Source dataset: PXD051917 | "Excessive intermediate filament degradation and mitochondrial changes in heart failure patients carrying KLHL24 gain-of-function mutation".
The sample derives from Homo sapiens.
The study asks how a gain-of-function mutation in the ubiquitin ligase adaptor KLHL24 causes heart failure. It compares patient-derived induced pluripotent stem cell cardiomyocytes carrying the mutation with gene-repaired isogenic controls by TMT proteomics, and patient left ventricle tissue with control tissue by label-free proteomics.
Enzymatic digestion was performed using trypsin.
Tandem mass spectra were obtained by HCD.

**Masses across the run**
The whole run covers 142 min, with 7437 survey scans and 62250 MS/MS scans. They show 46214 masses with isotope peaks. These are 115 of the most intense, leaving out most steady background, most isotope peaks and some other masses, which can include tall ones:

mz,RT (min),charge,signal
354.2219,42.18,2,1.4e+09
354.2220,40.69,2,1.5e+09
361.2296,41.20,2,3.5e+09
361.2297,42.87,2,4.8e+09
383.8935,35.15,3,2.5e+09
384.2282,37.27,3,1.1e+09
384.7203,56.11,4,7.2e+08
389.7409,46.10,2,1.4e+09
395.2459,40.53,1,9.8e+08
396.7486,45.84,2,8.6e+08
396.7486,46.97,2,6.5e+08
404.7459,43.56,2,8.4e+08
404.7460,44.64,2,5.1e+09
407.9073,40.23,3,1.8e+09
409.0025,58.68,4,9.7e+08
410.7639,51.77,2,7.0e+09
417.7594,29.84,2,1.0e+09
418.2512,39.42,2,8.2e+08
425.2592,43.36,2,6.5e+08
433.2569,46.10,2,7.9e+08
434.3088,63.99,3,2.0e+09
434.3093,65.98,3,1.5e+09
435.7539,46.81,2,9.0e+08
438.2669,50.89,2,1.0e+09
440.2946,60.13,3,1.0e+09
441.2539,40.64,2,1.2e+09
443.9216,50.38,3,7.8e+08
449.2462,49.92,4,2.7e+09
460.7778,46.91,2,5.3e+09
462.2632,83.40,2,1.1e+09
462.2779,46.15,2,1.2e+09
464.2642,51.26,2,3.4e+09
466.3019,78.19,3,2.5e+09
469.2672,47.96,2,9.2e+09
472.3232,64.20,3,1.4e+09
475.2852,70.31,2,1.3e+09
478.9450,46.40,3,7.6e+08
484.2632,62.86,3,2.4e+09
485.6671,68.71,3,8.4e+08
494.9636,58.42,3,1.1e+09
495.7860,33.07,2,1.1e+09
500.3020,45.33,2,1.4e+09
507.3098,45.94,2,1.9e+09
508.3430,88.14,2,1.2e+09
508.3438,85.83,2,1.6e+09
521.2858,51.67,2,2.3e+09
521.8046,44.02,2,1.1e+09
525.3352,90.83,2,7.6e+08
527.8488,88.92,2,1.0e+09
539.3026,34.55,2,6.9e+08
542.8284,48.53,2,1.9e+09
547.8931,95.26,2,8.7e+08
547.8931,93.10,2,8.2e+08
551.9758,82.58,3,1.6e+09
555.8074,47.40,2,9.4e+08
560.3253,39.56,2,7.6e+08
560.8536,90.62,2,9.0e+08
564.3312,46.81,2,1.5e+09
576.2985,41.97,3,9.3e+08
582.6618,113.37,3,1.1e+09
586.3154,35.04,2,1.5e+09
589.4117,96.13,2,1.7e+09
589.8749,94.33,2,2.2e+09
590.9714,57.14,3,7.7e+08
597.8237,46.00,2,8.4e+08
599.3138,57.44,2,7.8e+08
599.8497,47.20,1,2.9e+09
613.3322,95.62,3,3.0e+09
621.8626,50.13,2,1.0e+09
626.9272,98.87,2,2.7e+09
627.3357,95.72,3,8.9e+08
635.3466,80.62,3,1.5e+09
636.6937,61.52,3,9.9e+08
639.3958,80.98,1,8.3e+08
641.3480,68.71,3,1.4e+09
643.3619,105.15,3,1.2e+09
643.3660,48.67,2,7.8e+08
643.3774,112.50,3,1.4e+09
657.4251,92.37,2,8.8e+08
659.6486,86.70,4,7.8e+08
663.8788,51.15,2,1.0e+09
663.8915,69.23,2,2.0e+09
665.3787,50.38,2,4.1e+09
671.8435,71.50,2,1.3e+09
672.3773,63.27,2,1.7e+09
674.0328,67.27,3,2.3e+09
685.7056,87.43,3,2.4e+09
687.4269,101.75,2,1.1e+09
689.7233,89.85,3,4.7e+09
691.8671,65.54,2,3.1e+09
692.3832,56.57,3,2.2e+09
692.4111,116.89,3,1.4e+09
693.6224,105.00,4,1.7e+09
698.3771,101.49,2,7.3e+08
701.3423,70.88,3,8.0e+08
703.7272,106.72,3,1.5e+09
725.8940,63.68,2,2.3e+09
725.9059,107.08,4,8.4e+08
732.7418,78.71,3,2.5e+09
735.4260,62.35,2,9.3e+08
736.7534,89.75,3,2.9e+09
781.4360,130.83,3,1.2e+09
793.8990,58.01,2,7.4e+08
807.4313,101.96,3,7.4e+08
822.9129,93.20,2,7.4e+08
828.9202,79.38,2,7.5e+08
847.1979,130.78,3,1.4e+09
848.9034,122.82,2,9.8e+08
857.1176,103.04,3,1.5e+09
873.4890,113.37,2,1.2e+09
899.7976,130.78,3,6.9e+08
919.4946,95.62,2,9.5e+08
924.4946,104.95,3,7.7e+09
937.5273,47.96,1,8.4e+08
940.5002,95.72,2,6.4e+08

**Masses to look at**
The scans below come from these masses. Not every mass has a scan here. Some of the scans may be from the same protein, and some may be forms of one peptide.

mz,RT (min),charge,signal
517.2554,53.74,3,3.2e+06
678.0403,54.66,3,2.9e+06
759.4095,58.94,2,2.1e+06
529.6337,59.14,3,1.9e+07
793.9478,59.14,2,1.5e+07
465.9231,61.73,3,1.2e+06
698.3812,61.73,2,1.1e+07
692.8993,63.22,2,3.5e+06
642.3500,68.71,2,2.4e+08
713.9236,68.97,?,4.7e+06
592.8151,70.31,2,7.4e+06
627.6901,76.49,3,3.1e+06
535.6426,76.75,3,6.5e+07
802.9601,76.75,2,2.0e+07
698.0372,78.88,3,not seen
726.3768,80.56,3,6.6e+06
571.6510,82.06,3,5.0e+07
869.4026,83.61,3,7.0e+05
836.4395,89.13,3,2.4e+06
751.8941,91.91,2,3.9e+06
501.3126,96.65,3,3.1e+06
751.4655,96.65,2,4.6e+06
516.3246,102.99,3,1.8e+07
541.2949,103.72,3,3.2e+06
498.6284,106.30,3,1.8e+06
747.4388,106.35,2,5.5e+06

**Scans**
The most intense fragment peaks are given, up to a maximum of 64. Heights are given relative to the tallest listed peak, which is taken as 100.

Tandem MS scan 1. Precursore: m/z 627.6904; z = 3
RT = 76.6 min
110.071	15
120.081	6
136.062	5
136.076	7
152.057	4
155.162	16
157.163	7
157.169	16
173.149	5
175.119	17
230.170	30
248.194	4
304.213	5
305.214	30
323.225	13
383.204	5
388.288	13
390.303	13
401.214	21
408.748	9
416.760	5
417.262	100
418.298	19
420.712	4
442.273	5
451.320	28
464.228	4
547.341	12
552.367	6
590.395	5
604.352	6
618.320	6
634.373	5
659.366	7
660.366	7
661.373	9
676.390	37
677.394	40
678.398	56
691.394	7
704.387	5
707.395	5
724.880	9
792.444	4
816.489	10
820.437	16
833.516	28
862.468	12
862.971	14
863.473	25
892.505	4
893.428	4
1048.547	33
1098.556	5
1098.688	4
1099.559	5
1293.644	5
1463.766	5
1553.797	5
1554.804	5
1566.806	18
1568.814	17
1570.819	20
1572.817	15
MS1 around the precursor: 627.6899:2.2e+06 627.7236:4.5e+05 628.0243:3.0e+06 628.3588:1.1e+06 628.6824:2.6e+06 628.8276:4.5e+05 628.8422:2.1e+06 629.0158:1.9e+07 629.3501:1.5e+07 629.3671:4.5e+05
Suggested sequence: (+304.21)-LENIQSPSEQK(+304.21)
Probability correct: 0.90
Protein: A-kinase anchor protein 6 (AKAP6, Q13023)
Annotation: {"y1 +K(+304.21)": 451.320, "y5": 892.505, "y10": 1463.766, "b1 +(+304.21)-L": 418.298, "b2 +E": 547.341, "y3-NH3": 691.394, "a1": 390.303, "whole tag": 305.214}

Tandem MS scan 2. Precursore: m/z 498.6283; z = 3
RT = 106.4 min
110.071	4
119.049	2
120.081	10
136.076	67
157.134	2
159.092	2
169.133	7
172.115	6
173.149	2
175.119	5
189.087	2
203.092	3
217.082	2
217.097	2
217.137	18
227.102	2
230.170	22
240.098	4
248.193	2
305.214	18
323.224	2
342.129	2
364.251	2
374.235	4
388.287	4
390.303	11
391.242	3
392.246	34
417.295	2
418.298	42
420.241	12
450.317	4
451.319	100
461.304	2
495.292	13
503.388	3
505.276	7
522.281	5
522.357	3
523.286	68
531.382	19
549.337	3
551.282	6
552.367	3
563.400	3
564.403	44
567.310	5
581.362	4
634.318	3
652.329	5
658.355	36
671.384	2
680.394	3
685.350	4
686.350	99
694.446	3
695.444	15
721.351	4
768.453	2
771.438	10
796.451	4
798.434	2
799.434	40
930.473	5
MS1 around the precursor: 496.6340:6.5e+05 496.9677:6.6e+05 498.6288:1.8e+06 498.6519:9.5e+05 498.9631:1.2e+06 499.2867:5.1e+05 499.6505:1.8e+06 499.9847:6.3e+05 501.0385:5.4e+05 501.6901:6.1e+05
Suggested sequence: (+304.21)-SMYLMIK(+304.21)
Probability correct: 0.99
Protein: Dehydrogenase/reductase SDR family member 6 (BDH2, Q9BUT1)
Annotation: {"y1 +K(+304.21)": 451.319, "y2 +I": 564.403, "y3 +M": 695.444, "b1 +(+304.21)-S": 392.246, "b2 +M": 523.286, "b3 +Y": 686.350, "b4 +L": 799.434, "b5 +M": 930.473, "b2-H2O": 505.276, "a1": 364.251, "a2": 495.292, "a3": 658.355, "a4": 771.438, "immonium Y": 136.076, "whole tag": 305.214}

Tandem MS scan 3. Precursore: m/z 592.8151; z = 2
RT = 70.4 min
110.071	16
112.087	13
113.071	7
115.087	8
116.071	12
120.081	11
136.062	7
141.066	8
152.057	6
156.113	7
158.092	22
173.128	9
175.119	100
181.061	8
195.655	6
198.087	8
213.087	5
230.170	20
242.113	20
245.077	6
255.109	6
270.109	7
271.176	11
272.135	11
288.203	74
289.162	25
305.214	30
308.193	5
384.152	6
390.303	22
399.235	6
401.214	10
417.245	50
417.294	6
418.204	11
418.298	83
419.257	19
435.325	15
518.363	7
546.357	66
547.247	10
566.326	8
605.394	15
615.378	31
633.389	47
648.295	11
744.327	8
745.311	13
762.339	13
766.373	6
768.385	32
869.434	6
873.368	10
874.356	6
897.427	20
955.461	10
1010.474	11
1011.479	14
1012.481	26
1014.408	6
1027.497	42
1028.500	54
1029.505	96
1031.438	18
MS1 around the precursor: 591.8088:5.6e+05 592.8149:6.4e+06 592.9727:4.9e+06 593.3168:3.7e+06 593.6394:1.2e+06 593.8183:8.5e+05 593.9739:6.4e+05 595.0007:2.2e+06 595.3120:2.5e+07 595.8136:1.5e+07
Suggested sequence: (+304.21)-NFSDEIR
Probability correct: 0.99
Protein: Nuclear pore complex protein Nup93 (NUP93, Q8N1F7)
Annotation: {"y1 +R": 175.119, "y2 +I": 288.203, "y3 +E": 417.245, "y6 +FSD": 766.373, "b1 +(+304.21)-N": 419.257, "b2 +F": 566.326, "b4 +SD": 768.385, "b5 +E": 897.427, "y1-NH3": 158.092, "y2-NH3": 271.176, "y3-H2O": 399.235, "a5": 869.434, "immonium R-NH3": 112.087, "immonium F": 120.081, "whole tag": 305.214}

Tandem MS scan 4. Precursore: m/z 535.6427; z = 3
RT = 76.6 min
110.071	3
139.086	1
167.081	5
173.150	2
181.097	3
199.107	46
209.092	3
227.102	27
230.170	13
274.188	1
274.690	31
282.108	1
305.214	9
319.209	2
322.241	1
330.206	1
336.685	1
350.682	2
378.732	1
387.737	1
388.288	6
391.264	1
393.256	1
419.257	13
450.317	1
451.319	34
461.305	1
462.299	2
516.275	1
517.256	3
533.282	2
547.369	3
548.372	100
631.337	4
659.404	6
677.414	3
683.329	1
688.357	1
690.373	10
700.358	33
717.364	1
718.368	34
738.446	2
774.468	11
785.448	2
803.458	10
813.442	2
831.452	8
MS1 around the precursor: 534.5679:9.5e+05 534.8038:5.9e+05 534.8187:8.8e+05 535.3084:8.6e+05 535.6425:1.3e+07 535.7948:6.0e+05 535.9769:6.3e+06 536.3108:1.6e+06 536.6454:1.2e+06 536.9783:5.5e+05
Suggested sequence: (+304.21)-NDPSLPEPK(+304.21)
Probability correct: 0.99
Protein: Asparagine--tRNA ligase, cytoplasmic (NARS1, O43776)
Annotation: {"y1 +K(+304.21)": 451.319, "y2 +P": 548.372, "y2^2": 274.690, "y3 +E": 677.414, "y4 +P": 774.468, "y4^2": 387.737, "b1 +(+304.21)-N": 419.257, "b3 +DP": 631.337, "b4 +S": 718.368, "b5 +L": 831.452, "y3-H2O": 659.404, "y3-H2O^2": 330.206, "y4-H2O^2": 378.732, "b2-H2O": 516.275, "b2-NH3": 517.256, "b4-H2O": 700.358, "b5-H2O": 813.442, "a1": 391.264, "a4": 690.373, "a5": 803.458, "PE-CO internal": 199.107, "PE-H2O internal": 209.092, "PE internal": 227.102, "whole tag": 305.214}

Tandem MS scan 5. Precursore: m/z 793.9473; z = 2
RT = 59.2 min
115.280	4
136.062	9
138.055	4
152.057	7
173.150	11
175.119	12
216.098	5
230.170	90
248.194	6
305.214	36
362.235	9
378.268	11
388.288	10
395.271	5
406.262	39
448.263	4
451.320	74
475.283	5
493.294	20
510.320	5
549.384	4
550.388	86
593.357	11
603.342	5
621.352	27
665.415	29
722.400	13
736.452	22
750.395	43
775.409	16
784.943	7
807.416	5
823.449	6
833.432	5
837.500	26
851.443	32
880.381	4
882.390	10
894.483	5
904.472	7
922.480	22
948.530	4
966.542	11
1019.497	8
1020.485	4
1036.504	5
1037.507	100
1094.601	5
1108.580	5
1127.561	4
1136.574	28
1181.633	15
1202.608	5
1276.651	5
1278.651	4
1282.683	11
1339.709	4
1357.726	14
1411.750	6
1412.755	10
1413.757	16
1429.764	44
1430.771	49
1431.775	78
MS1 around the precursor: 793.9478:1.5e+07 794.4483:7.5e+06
Suggested sequence: (+304.21)-TSQETADVK(+304.21)
Probability correct: 0.99
Protein: Nuclear pore complex protein Nup93 (NUP93, Q8N1F7)
Annotation: {"y1 +K(+304.21)": 451.320, "y2 +V": 550.388, "y3 +D": 665.415, "y4 +A": 736.452, "y5 +T": 837.500, "y6 +E": 966.542, "y7 +Q": 1094.601, "y8 +S": 1181.633, "b1 +(+304.21)-T": 406.262, "b2 +S": 493.294, "b3 +Q": 621.352, "b4 +E": 750.395, "b5 +T": 851.443, "b6 +A": 922.480, "b7 +D": 1037.507, "b8 +V": 1136.574, "y6-H2O": 948.530, "b2-H2O": 475.283, "b3-H2O": 603.342, "b5-H2O": 833.432, "b6-H2O": 904.472, "b7-H2O": 1019.497, "b7-NH3": 1020.485, "a1": 378.268, "a3": 593.357, "a4": 722.400, "a5": 823.449, "a6": 894.483, "a8": 1108.580, "prec-H2O^2": 784.943, "SQ internal": 216.098, "whole tag": 305.214}

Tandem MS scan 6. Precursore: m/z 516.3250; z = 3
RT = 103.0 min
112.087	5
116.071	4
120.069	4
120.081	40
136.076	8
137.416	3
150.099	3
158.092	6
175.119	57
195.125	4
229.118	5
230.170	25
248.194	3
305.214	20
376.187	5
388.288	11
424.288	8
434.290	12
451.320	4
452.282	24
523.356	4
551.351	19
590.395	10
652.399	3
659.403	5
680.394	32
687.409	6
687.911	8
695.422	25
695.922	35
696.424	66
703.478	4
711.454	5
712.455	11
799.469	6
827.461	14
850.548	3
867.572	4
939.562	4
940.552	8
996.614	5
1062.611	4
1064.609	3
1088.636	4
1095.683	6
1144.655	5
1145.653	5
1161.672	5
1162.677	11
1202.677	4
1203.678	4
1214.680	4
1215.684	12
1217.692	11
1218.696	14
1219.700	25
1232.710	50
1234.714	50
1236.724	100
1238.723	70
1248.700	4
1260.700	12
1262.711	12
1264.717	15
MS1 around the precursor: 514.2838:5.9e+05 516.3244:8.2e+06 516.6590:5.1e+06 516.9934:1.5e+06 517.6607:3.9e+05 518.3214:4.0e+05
Suggested sequence: (+304.21)-FVEFLK(+304.21)R
Probability correct: 0.99
Protein: Importin subunit alpha-5 (KPNA1, P52294) (or a close relative)
Annotation: {"y1 +R": 175.119, "y4 +FLK(+304.21)": 867.572, "y4^2": 434.290, "y5 +E": 996.614, "y6 +V": 1095.683, "b1 +(+304.21)-F": 452.282, "b2 +V": 551.351, "b3 +E": 680.394, "b4 +F": 827.461, "b5 +L": 940.552, "y1-NH3": 158.092, "y2-NH3": 590.395, "y3-NH3": 703.478, "y4-NH3": 850.548, "a1": 424.288, "a2": 523.356, "a3": 652.399, "a4": 799.469, "VEF internal": 376.187, "immonium R-NH3": 112.087, "immonium F": 120.081, "whole tag": 305.214}

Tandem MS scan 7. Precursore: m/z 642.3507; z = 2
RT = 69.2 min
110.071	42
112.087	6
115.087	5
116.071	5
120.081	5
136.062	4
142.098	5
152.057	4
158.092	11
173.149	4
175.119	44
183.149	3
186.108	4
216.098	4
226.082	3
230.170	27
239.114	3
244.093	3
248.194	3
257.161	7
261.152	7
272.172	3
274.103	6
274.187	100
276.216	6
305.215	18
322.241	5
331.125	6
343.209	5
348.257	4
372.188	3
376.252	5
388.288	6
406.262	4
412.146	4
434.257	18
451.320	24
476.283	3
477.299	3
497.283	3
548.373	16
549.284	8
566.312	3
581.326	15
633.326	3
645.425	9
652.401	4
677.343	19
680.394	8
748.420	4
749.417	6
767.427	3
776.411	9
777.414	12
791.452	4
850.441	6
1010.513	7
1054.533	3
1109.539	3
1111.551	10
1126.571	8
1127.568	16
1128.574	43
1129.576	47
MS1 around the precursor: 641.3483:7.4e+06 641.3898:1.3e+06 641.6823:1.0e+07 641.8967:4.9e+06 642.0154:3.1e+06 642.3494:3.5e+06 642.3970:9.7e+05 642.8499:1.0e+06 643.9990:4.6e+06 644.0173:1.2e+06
Suggested sequence: (+304.21)-EFVSQDVR
Probability correct: 0.99
Protein: A-kinase anchor protein 6 (AKAP6, Q13023)
Annotation: {"y1 +R": 175.119, "y2 +V": 274.187, "y7": 850.441, "b1 +(+304.21)-E": 434.257, "b2 +F": 581.326, "b3 +V": 680.394, "b4 +S": 767.427, "b6 +QD": 1010.513, "y1-NH3": 158.092, "y2-NH3": 257.161, "y3-NH3": 372.188, "b4-H2O": 749.417, "a1": 406.262, "a3": 652.401, "SQD internal": 331.125, "immonium R-NH3": 112.087, "immonium F": 120.081, "whole tag": 305.215}

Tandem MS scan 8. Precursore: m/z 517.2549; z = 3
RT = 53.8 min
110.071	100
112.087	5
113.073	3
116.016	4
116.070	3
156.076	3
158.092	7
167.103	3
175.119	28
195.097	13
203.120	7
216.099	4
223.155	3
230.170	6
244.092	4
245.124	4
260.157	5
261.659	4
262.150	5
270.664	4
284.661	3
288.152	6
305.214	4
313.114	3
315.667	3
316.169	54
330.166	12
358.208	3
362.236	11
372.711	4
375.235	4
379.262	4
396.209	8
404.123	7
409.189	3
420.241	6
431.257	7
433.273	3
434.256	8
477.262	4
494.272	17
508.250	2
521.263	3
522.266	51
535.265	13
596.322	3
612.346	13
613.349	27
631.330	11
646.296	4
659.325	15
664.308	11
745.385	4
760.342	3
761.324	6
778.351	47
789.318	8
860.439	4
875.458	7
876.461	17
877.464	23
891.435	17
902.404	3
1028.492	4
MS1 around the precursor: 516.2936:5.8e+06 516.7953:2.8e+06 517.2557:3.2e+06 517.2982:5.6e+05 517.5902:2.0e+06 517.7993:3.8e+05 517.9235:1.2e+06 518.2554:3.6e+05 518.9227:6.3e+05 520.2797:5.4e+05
Suggested sequence: (+304.21)-GC(+57.02)HINEC(+57.02)LSR
Probability correct: 0.99
Protein: Prolow-density lipoprotein receptor-related protein 1 (LRP1, Q07954)
Annotation: {"y1 +R": 175.119, "y2 +S": 262.150, "y3 +L": 375.235, "y4 +C(+57.02)": 535.265, "y5 +E": 664.308, "y6 +N": 778.351, "y7 +I": 891.435, "y8 +H": 1028.492, "b1 +(+304.21)-G": 362.236, "b2 +C(+57.02)": 522.266, "b3 +H": 659.325, "b3^2": 330.166, "b6^2 +INE": 508.250, "y1-NH3": 158.092, "y2-NH3": 245.124, "y3-NH3": 358.208, "y5-H2O": 646.296, "y6-H2O": 760.342, "y6-NH3": 761.324, "a2": 494.272, "a3": 631.330, "NE-CO internal": 216.099, "NE internal": 244.092, "NEC(+57.02) internal": 404.123, "immonium H": 110.071, "immonium R-NH3": 112.087, "whole tag": 305.214}

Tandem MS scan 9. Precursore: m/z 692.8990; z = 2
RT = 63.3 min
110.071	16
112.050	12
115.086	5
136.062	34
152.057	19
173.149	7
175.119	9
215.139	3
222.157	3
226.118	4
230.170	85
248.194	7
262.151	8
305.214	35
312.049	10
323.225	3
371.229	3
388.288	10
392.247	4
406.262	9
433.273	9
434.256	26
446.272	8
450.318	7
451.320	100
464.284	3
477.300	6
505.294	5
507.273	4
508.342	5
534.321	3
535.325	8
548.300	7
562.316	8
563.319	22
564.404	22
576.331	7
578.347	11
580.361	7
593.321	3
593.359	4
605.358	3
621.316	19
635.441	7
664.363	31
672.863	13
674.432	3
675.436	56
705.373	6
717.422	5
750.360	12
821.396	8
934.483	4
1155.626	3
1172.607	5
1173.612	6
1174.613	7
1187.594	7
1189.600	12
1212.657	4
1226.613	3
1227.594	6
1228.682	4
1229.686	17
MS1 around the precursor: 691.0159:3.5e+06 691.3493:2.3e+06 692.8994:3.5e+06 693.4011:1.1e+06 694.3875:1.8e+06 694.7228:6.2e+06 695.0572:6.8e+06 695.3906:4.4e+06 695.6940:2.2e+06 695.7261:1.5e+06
Suggested sequence: (+304.21)-QDSDALK(+304.21)
Probability correct: 0.99
Protein: A-kinase anchor protein 6 (AKAP6, Q13023)
Annotation: {"y1 +K(+304.21)": 451.320, "y2 +L": 564.404, "y3 +A": 635.441, "b1 +(+304.21)-Q": 433.273, "b2 +D": 548.300, "b4 +SD": 750.360, "b5 +A": 821.396, "b6 +L": 934.483, "whole tag": 305.214}

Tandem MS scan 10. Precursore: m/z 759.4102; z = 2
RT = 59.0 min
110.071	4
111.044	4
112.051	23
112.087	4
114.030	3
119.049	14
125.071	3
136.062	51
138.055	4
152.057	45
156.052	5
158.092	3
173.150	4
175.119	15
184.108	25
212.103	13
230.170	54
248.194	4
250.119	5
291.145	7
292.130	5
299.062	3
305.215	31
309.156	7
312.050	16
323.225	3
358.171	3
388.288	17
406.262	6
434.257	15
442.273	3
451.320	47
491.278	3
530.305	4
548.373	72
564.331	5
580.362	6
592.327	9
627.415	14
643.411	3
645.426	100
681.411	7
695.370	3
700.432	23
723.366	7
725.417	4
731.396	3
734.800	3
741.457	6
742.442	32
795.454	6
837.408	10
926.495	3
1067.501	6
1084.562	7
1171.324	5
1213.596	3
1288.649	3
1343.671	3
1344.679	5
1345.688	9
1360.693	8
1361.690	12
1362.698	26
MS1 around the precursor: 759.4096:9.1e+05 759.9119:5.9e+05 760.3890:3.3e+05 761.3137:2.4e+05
Suggested sequence: (+304.21)-EGTMNTEK(+304.21)
Probability correct: 0.99
Protein: A-kinase anchor protein 6 (AKAP6, Q13023)
Annotation: {"y1 +K(+304.21)": 451.320, "y2 +E": 580.362, "y3 +T": 681.411, "y4 +N": 795.454, "y5 +M": 926.495, "y7 +GT": 1084.562, "b1 +(+304.21)-E": 434.257, "b2 +G": 491.278, "b3 +T": 592.327, "b4 +M": 723.366, "b5 +N": 837.408, "b7 +TE": 1067.501, "a1": 406.262, "a3": 564.331, "a4": 695.370, "whole tag": 305.215}

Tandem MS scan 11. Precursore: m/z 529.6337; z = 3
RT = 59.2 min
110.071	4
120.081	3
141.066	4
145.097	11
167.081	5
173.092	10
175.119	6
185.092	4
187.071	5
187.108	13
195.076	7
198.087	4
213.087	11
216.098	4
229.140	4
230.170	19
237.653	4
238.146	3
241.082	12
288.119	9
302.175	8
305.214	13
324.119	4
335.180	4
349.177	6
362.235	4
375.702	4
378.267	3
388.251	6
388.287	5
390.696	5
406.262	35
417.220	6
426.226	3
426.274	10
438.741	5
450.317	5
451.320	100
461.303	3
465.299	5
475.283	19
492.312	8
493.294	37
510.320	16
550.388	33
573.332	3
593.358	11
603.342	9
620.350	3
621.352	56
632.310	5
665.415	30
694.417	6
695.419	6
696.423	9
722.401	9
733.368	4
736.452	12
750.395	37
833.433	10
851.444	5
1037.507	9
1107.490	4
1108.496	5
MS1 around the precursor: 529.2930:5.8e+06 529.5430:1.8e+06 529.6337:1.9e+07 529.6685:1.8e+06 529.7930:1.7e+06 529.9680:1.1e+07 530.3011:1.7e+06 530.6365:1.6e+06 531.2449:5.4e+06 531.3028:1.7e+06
The same neutral mass as scan 5, in a different charge state and at about the same time. Recurring here: that scan's b3, b4, b5, b7, y1, y2, y3 and y4.
Suggested sequence: (+304.21)-TSQETADVK(+304.21)
Probability correct: 0.99
Protein: Nuclear pore complex protein Nup93 (NUP93, Q8N1F7)
Annotation: {"y1 +K(+304.21)": 451.320, "y2 +V": 550.388, "y3 +D": 665.415, "y4 +A": 736.452, "b1 +(+304.21)-T": 406.262, "b2 +S": 493.294, "b3 +Q": 621.352, "b4 +E": 750.395, "b5 +T": 851.444, "b7 +AD": 1037.507, "b2-H2O": 475.283, "b3-H2O": 603.342, "b4-NH3": 733.368, "b5-H2O": 833.433, "a1": 378.267, "a2": 465.299, "a3": 593.358, "a4": 722.401, "TA-CO internal": 145.097, "TA internal": 173.092, "AD internal": 187.071, "SQ-H2O internal": 198.087, "SQ internal": 216.098, "TAD internal": 288.119, "whole tag": 305.214}

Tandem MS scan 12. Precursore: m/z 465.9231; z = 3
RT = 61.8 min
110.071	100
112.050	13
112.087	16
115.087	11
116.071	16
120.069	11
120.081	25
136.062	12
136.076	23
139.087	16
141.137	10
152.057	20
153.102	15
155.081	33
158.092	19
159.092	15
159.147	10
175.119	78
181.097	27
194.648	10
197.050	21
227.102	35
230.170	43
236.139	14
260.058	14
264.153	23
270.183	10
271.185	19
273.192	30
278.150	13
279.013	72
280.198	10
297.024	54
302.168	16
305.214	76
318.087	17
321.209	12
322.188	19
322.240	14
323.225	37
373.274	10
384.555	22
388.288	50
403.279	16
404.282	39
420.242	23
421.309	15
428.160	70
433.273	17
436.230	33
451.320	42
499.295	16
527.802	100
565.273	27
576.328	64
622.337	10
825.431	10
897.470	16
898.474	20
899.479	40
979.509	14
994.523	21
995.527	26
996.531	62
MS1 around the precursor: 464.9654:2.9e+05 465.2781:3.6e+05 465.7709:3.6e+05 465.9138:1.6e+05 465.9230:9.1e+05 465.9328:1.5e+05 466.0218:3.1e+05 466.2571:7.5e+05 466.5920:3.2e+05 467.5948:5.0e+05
Suggested sequence: (+42.01)-TTPGK(+304.21)ENFR
Probability correct: 0.99
Protein: Importin subunit alpha-5 (KPNA1, P52294)
Annotation: {"y1 +R": 175.119, "y2 +F": 322.188, "y3 +N": 436.230, "y4 +E": 565.273, "y5^2 +K(+304.21)": 499.295, "y6^2 +G": 527.802, "y7^2 +P": 576.328, "y7^3": 384.555, "y1-NH3": 158.092, "b2-H2O": 227.102, "a1": 116.071, "immonium R-NH3": 112.087, "immonium F": 120.081, "whole tag": 305.214}

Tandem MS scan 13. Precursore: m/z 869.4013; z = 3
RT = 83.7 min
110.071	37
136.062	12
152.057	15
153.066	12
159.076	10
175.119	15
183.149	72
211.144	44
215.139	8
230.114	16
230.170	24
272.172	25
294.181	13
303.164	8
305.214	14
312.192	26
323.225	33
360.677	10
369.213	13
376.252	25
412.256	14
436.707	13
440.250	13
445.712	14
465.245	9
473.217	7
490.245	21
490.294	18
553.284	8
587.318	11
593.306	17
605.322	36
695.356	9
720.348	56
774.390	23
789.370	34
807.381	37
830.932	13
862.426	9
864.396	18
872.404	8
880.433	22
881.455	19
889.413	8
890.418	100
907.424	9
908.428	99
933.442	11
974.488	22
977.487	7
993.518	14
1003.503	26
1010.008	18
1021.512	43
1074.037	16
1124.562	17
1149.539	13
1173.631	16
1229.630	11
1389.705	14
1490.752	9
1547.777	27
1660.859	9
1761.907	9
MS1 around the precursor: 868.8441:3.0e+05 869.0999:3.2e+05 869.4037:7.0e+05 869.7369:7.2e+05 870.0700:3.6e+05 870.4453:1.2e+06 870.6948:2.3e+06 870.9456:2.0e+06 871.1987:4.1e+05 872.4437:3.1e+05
Suggested sequence: (+304.21)-C(+57.02)QPNEHNC(+57.02)LGTELC(+57.02)VPMSR
Probability correct: 0.90
Protein: Prolow-density lipoprotein receptor-related protein 1 (LRP1, Q07954)
Annotation: {"y1 +R": 175.119, "y4 +PMS": 490.245, "y7 +LC(+57.02)V": 862.426, "y10 +GTE": 1149.539, "b1 +(+304.21)-C(+57.02)": 465.245, "b2 +Q": 593.306, "b5 +PNE": 933.442, "y4-NH3": 473.217, "immonium H": 110.071, "whole tag": 305.214}

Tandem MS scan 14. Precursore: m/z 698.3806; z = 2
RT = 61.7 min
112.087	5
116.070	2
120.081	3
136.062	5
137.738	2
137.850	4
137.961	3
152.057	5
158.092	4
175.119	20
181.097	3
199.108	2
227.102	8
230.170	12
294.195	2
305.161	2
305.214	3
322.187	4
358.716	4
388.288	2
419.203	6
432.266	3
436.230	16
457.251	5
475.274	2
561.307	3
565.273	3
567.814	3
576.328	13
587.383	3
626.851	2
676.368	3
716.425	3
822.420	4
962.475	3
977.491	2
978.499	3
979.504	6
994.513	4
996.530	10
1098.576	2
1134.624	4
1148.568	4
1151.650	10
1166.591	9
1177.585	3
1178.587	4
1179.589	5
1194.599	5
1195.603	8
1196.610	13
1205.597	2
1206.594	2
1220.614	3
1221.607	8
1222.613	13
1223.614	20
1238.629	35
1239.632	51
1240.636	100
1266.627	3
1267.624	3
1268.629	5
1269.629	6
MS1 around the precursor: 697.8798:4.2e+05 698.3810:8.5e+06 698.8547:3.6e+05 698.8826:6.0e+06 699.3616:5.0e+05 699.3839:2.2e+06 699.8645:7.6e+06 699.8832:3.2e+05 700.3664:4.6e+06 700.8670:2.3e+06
The same neutral mass as scan 12, in a different charge state and at about the same time. Recurring here: scan 12's y1, y2, y3, y4 and y7^2.
Suggested sequence: (+42.01)-TTPGK(+304.21)ENFR
Probability correct: 0.99
Protein: Importin subunit alpha-5 (KPNA1, P52294)
Annotation: {"y1 +R": 175.119, "y2 +F": 322.187, "y3 +N": 436.230, "y4 +E": 565.273, "y7 +PGK(+304.21)": 1151.650, "y7^2": 576.328, "y8^2 +T": 626.851, "y1-NH3": 158.092, "y2-NH3": 305.161, "y3-NH3": 419.203, "y7-NH3": 1134.624, "y7-NH3^2": 567.814, "b2-H2O": 227.102, "a1": 116.070, "immonium R-NH3": 112.087, "immonium F": 120.081, "whole tag": 305.214}

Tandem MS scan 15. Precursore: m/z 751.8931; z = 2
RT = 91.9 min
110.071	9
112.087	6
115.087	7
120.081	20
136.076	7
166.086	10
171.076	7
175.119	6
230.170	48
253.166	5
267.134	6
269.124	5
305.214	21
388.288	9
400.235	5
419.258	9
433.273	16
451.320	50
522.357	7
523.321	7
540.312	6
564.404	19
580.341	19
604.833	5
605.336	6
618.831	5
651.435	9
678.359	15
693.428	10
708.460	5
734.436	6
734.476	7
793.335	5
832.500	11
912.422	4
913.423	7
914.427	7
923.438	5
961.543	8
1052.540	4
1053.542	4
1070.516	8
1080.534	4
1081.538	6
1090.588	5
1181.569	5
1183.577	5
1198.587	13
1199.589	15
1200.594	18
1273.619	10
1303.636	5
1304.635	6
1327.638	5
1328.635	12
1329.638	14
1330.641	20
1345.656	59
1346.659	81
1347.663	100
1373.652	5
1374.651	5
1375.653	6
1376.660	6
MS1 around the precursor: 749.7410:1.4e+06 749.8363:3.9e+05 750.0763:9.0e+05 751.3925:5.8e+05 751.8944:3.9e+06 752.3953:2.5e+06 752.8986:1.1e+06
Suggested sequence: none found

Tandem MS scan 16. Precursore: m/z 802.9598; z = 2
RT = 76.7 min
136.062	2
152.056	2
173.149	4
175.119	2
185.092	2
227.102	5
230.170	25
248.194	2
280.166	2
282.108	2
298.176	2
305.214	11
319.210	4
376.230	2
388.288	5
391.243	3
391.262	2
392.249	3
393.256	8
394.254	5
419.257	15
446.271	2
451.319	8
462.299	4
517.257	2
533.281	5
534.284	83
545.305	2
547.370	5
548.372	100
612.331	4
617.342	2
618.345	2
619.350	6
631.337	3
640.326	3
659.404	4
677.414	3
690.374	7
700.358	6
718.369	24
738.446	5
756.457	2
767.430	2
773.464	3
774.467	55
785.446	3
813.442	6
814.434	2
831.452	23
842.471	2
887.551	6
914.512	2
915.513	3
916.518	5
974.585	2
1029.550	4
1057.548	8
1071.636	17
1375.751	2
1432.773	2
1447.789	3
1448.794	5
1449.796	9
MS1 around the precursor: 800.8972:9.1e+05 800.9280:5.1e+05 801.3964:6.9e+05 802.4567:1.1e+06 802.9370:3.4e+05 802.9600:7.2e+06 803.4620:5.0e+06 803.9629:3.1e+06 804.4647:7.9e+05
Same neutral mass as scan 4, at another charge and at about the same time. Shared peaks include scan 4's b1, b3, b4, b5, y1, y2, y3 and y4.
Suggested sequence: (+304.21)-NDPSLPEPK(+304.21)
Probability correct: 0.99
Protein: Asparagine--tRNA ligase, cytoplasmic (NARS1, O43776)
Annotation: {"y1 +K(+304.21)": 451.319, "y2 +P": 548.372, "y3 +E": 677.414, "y4 +P": 774.467, "y5 +L": 887.551, "y6 +S": 974.585, "y7 +P": 1071.636, "b1 +(+304.21)-N": 419.257, "b2 +D": 534.284, "b3 +P": 631.337, "b4 +S": 718.369, "b5 +L": 831.452, "b7 +PE": 1057.548, "y3-H2O": 659.404, "y4-H2O": 756.457, "b2-NH3": 517.257, "b4-H2O": 700.358, "b5-H2O": 813.442, "a1": 391.262, "a4": 690.374, "a7": 1029.550, "PS internal": 185.092, "PE internal": 227.102, "PSL-H2O internal": 280.166, "PSL internal": 298.176, "whole tag": 305.214}

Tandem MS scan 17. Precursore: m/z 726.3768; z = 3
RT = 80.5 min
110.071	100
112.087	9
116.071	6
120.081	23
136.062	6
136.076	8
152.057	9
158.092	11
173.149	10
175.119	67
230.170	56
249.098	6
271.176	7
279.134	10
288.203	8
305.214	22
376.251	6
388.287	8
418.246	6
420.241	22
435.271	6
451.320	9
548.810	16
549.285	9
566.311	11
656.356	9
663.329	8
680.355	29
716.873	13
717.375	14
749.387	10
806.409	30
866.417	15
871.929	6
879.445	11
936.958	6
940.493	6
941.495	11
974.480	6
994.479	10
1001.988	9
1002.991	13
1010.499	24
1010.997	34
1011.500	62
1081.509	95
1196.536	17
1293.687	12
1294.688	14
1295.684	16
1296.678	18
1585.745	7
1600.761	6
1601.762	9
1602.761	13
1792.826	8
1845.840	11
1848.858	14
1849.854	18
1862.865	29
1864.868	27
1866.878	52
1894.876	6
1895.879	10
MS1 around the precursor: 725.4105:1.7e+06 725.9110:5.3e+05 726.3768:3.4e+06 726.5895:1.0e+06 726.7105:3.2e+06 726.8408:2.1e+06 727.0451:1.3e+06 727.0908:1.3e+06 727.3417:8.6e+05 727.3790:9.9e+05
Suggested sequence: (+304.21)-DEK(+304.21)DSQGENMFLR
Probability correct: 0.99
Protein: Nuclear pore complex protein Nup93 (NUP93, Q8N1F7)
Annotation: {"y1 +R": 175.119, "y2 +L": 288.203, "y3 +F": 435.271, "y4 +M": 566.311, "y5 +N": 680.355, "y7 +GE": 866.417, "y8 +Q": 994.479, "y9 +S": 1081.509, "y10 +D": 1196.536, "y12^2 +EK(+304.21)": 879.445, "b1 +(+304.21)-D": 420.241, "b2 +E": 549.285, "b4^2 +K(+304.21)D": 548.810, "b6^2 +SQ": 656.356, "b8^2 +GE": 749.387, "b9^2 +N": 806.409, "b10^2 +M": 871.929, "y1-NH3": 158.092, "y2-NH3": 271.176, "y3-NH3": 418.246, "y5-NH3": 663.329, "b6-H2O": 1293.687, "b6-NH3": 1294.688, "b11-NH3^2": 936.958, "immonium R-NH3": 112.087, "immonium F": 120.081, "whole tag": 305.214, "b6-NH3+i": 1295.684, "b6-NH3+2i": 1296.678}

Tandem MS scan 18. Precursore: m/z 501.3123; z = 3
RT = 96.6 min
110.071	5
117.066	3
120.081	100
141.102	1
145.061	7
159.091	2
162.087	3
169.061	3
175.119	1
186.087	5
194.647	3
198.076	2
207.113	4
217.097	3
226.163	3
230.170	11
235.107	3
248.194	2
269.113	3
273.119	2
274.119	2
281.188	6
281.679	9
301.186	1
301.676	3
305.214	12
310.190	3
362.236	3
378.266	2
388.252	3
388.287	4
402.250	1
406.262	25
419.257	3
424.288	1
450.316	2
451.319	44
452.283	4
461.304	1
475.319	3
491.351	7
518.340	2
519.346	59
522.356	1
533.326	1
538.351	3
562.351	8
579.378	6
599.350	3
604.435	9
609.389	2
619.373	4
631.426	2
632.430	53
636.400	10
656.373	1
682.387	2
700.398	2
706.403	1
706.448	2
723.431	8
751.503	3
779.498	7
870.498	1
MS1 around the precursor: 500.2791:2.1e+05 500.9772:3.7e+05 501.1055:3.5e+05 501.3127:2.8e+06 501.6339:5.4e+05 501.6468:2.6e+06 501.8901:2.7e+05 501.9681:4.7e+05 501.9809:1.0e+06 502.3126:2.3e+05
Suggested sequence: (+304.21)-TLLFSGQK(+304.21)
Probability correct: 0.99
Protein: Prolow-density lipoprotein receptor-related protein 1 (LRP1, Q07954)
Annotation: {"y1 +K(+304.21)": 451.319, "y1^2": 226.163, "y2 +Q": 579.378, "y3 +G": 636.400, "y4 +S": 723.431, "y5 +F": 870.498, "b1 +(+304.21)-T": 406.262, "b2 +L": 519.346, "b3 +L": 632.430, "b4 +F": 779.498, "y2-NH3": 562.351, "y2-NH3^2": 281.679, "y3-NH3": 619.373, "y3-NH3^2": 310.190, "y4-NH3": 706.403, "a1": 378.266, "a2": 491.351, "a3": 604.435, "a4": 751.503, "SG-CO internal": 117.066, "SG internal": 145.061, "GQ internal": 186.087, "FS-CO internal": 207.113, "FS-H2O internal": 217.097, "FS internal": 235.107, "SGQ internal": 273.119, "immonium F": 120.081, "whole tag": 305.214}

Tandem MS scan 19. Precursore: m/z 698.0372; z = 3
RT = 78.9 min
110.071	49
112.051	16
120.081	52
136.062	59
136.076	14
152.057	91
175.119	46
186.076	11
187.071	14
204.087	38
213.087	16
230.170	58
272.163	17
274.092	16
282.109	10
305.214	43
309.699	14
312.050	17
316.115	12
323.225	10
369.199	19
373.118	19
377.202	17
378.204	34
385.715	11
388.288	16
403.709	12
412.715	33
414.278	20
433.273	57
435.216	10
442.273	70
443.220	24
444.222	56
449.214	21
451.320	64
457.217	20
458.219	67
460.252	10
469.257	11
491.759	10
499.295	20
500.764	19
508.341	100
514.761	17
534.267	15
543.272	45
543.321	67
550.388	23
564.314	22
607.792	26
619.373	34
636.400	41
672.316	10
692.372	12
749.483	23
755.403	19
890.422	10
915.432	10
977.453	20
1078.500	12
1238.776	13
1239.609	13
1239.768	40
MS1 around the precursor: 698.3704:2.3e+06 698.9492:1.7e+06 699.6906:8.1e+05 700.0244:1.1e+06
Suggested sequence: (+304.21)-HTPDC(+57.02)LGEELQGK(+304.21)
Probability correct: 0.99
Protein: A-kinase anchor protein 6 (AKAP6, Q13023)
Annotation: {"y1 +K(+304.21)": 451.320, "y2 +G": 508.341, "y3 +Q": 636.400, "y4 +L": 749.483, "b1 +(+304.21)-H": 442.273, "b2 +T": 543.321, "b2^2": 272.163, "b4 +PD": 755.403, "b4^2": 378.204, "b5 +C(+57.02)": 915.432, "b5^2": 458.219, "b6^2 +L": 514.761, "b7^2 +G": 543.272, "b8^2 +E": 607.792, "b9^2 +E": 672.316, "y3-NH3": 619.373, "b4-H2O^2": 369.199, "b5-H2O^2": 449.214, "b7-H2O^2": 534.267, "a1": 414.278, "GE internal": 187.071, "PD internal": 213.087, "GEE internal": 316.115, "PDC(+57.02) internal": 373.118, "immonium H": 110.071, "whole tag": 305.214}

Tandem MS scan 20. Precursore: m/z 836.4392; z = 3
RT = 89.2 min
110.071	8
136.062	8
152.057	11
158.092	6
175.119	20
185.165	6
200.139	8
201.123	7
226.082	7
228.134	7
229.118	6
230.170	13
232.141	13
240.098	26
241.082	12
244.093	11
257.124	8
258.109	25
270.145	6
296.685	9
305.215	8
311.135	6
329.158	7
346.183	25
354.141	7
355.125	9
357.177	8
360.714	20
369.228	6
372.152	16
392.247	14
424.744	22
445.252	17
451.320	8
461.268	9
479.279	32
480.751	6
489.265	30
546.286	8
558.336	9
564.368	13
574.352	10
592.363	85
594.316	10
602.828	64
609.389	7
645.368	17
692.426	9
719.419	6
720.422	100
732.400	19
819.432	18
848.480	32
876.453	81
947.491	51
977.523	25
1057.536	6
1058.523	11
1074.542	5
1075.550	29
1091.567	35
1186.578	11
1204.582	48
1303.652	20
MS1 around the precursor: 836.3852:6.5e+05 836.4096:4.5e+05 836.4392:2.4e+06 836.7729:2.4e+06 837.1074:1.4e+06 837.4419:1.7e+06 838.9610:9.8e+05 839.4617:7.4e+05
Suggested sequence: (+304.21)-SSLQQENLVEQAGSSSLVNGR
Probability correct: 0.99
Protein: MICAL-like protein 1 (MICALL1, Q8N3F8)
Annotation: {"y1 +R": 175.119, "y2 +G": 232.141, "y3 +N": 346.183, "y4 +V": 445.252, "y5 +L": 558.336, "y6 +S": 645.368, "y7 +S": 732.400, "y8 +S": 819.432, "y9 +G": 876.453, "y10 +A": 947.491, "y11 +Q": 1075.550, "y12 +E": 1204.582, "y13 +V": 1303.652, "b1 +(+304.21)-S": 392.247, "b2 +S": 479.279, "b3 +L": 592.363, "b4 +Q": 720.422, "b5 +Q": 848.480, "b6 +E": 977.523, "b7 +N": 1091.567, "y1-NH3": 158.092, "y3-NH3": 329.158, "y11-H2O": 1057.536, "y12-H2O": 1186.578, "b2-H2O": 461.268, "b3-H2O": 574.352, "b7-NH3": 1074.542, "a3": 564.368, "a4": 692.426, "NL-CO internal": 200.139, "SL internal": 201.123, "EN-H2O internal": 226.082, "NL internal": 228.134, "VE internal": 229.118, "QE-H2O internal": 240.098, "EN internal": 244.093, "QQ internal": 257.124, "QE internal": 258.109, "QEN-H2O internal": 354.141, "ENL internal": 357.177, "QEN internal": 372.152, "whole tag": 305.215}

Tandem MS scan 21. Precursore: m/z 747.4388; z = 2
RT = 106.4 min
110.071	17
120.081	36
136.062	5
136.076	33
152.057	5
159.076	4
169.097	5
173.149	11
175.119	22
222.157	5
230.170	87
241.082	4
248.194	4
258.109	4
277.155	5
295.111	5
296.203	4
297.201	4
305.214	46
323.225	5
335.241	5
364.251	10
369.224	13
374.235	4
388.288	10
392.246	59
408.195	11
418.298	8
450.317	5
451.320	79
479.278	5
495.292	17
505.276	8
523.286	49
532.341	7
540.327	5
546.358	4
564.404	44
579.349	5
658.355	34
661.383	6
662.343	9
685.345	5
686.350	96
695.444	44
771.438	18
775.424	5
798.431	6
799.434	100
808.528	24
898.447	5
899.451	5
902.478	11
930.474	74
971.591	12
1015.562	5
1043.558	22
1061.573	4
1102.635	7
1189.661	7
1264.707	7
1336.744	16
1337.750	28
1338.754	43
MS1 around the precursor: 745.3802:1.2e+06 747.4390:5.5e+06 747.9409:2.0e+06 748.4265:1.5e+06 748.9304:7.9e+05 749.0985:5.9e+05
The same neutral mass as scan 2, at another charge and at about the same time. Recurring here: that scan's b1, b2, b3, b4, b5, y1, y2 and y3.
Suggested sequence: (+304.21)-SMYLMIK(+304.21)
Probability correct: 0.99
Protein: Dehydrogenase/reductase SDR family member 6 (BDH2, Q9BUT1)
Annotation: {"y1 +K(+304.21)": 451.320, "y2 +I": 564.404, "y3 +M": 695.444, "y4 +L": 808.528, "y5 +Y": 971.591, "y6 +M": 1102.635, "b1 +(+304.21)-S": 392.246, "b2 +M": 523.286, "b3 +Y": 686.350, "b4 +L": 799.434, "b5 +M": 930.474, "b6 +I": 1043.558, "b2-H2O": 505.276, "a1": 364.251, "a2": 495.292, "a3": 658.355, "a4": 771.438, "a5": 902.478, "a6": 1015.562, "YL internal": 277.155, "MY internal": 295.111, "MYL internal": 408.195, "immonium Y": 136.076, "whole tag": 305.214}

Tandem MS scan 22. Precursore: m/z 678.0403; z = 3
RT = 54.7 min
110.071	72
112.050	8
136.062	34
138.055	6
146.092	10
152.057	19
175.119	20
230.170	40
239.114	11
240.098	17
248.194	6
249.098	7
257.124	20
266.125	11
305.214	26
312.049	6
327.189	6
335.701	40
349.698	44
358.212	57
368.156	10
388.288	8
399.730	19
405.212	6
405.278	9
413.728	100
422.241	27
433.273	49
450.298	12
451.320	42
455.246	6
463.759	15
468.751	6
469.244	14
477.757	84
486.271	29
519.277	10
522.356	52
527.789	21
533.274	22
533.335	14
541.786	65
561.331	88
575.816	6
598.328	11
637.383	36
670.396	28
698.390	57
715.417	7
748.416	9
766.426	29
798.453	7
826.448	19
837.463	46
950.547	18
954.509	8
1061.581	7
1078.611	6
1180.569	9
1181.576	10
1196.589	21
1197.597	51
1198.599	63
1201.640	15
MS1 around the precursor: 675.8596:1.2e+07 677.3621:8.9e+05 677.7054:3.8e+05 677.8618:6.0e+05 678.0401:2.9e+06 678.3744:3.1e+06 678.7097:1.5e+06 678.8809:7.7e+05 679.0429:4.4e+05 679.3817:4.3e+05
Suggested sequence: (+304.21)-QQHQQQLAEDAK(+304.21)
Probability correct: 0.99
Protein: MICAL-like protein 1 (MICALL1, Q8N3F8)
Annotation: {"y1 +K(+304.21)": 451.320, "y2 +A": 522.356, "y3 +D": 637.383, "y4 +E": 766.426, "y5 +A": 837.463, "y6 +L": 950.547, "y7 +Q": 1078.611, "b1 +(+304.21)-Q": 433.273, "b2 +Q": 561.331, "b3 +H": 698.390, "b3^2": 349.698, "b4 +Q": 826.448, "b4^2": 413.728, "b5 +Q": 954.509, "b5^2": 477.757, "b6^2 +Q": 541.786, "b7^2 +L": 598.328, "y4-H2O": 748.416, "y7-NH3": 1061.581, "b4-NH3^2": 405.212, "b5-H2O^2": 468.751, "b5-NH3^2": 469.244, "b6-NH3^2": 533.274, "a1": 405.278, "a2": 533.335, "a3": 670.396, "a4": 798.453, "QQ internal": 257.124, "QH internal": 266.125, "immonium H": 110.071, "whole tag": 305.214}

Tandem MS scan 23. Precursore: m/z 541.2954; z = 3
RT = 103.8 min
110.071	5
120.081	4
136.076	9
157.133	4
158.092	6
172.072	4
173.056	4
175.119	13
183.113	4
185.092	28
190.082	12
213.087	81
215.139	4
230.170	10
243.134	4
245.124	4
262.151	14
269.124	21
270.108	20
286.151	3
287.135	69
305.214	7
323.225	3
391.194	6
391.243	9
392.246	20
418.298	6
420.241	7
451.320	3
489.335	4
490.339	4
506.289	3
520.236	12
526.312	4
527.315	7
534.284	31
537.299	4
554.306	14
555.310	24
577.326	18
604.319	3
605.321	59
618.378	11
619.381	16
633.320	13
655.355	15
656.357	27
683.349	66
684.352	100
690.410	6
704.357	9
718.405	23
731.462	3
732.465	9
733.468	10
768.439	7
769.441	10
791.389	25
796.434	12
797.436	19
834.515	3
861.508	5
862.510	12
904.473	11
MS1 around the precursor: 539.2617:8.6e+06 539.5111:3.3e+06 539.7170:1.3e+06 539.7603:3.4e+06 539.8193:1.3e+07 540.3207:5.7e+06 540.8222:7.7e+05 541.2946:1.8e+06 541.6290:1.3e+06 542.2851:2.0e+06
Suggested sequence: (+304.21)-DNALLSAIEESR
Probability correct: 0.99
Protein: Nuclear pore complex protein Nup93 (NUP93, Q8N1F7)
Annotation: {"y1 +R": 175.119, "y2 +S": 262.151, "y3 +E": 391.194, "y4 +E": 520.236, "y5 +I": 633.320, "y6 +A": 704.357, "y7 +S": 791.389, "y8 +L": 904.473, "b1 +(+304.21)-D": 420.241, "b2 +N": 534.284, "b3 +A": 605.321, "b4 +L": 718.405, "y1-NH3": 158.092, "y2-NH3": 245.124, "a1": 392.246, "a2": 506.289, "a3": 577.326, "a4": 690.410, "whole tag": 305.214}

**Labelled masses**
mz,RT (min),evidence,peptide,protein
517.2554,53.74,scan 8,(+304.21)-GC(+57.02)HINEC(+57.02)LSR,LRP1
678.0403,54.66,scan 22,(+304.21)-QQHQQQLAEDAK(+304.21),MICALL1
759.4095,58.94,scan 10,(+304.21)-EGTMNTEK(+304.21),AKAP6
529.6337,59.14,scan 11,(+304.21)-TSQETADVK(+304.21),NUP93
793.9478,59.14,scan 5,(+304.21)-TSQETADVK(+304.21),NUP93
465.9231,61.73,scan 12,(+42.01)-TTPGK(+304.21)ENFR,KPNA1
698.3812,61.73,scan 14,(+42.01)-TTPGK(+304.21)ENFR,KPNA1
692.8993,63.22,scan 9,(+304.21)-QDSDALK(+304.21),AKAP6
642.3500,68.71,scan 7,(+304.21)-EFVSQDVR,AKAP6
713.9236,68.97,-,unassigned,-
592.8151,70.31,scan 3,(+304.21)-NFSDEIR,NUP93
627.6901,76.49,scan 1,(+304.21)-LENIQSPSEQK(+304.21),AKAP6
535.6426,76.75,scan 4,(+304.21)-NDPSLPEPK(+304.21),NARS1
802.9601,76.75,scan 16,(+304.21)-NDPSLPEPK(+304.21),NARS1
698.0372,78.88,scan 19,(+304.21)-HTPDC(+57.02)LGEELQGK(+304.21),AKAP6
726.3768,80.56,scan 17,(+304.21)-DEK(+304.21)DSQGENMFLR,NUP93
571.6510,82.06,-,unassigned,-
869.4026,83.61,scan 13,(+304.21)-C(+57.02)QPNEHNC(+57.02)LGTELC(+57.02)VPMSR,LRP1
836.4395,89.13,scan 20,(+304.21)-SSLQQENLVEQAGSSSLVNGR,MICALL1
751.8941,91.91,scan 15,unassigned,-
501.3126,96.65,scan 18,(+304.21)-TLLFSGQK(+304.21),LRP1
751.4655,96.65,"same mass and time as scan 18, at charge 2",(+304.21)-TLLFSGQK(+304.21),LRP1
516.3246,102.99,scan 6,(+304.21)-FVEFLK(+304.21)R,KPNA1 (or a close relative)
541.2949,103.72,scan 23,(+304.21)-DNALLSAIEESR,NUP93
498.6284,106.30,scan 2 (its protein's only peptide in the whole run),(+304.21)-SMYLMIK(+304.21),BDH2 (rests on one peptide)
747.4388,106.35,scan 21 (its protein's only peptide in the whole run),(+304.21)-SMYLMIK(+304.21),BDH2 (rests on one peptide)

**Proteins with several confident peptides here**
- Scans 1, 7, 9, 10 and 19: 5 peptides of A-kinase anchor protein 6 (AKAP6, Q13023). These scans cover residues 1111-1118, 1449-1461, 1639-1649, 1951-1958 and 1997-2003 of its 2319 residues.
- Scans 3, 5, 11, 17 and 23: 4 peptides of Nuclear pore complex protein Nup93 (NUP93, Q8N1F7). These scans cover residues 51-59, 107-118, 556-568 and 736-742 of its 819 residues.
- Scans 6, 12 and 14: 2 peptides of Importin subunit alpha-5 (KPNA1, P52294). These scans cover residues 2-10 and 131-137 of its 538 residues. 1 of the peptides could also come from a close relative.
- Scans 8, 13 and 18: 3 peptides of Prolow-density lipoprotein receptor-related protein 1 (LRP1, Q07954). These scans cover residues 72-90, 1735-1742 and 2938-2947 of its 4544 residues.
- Scans 20 and 22: 2 peptides of MICAL-like protein 1 (MICALL1, Q8N3F8). These scans cover residues 239-250 and 323-343 of its 863 residues.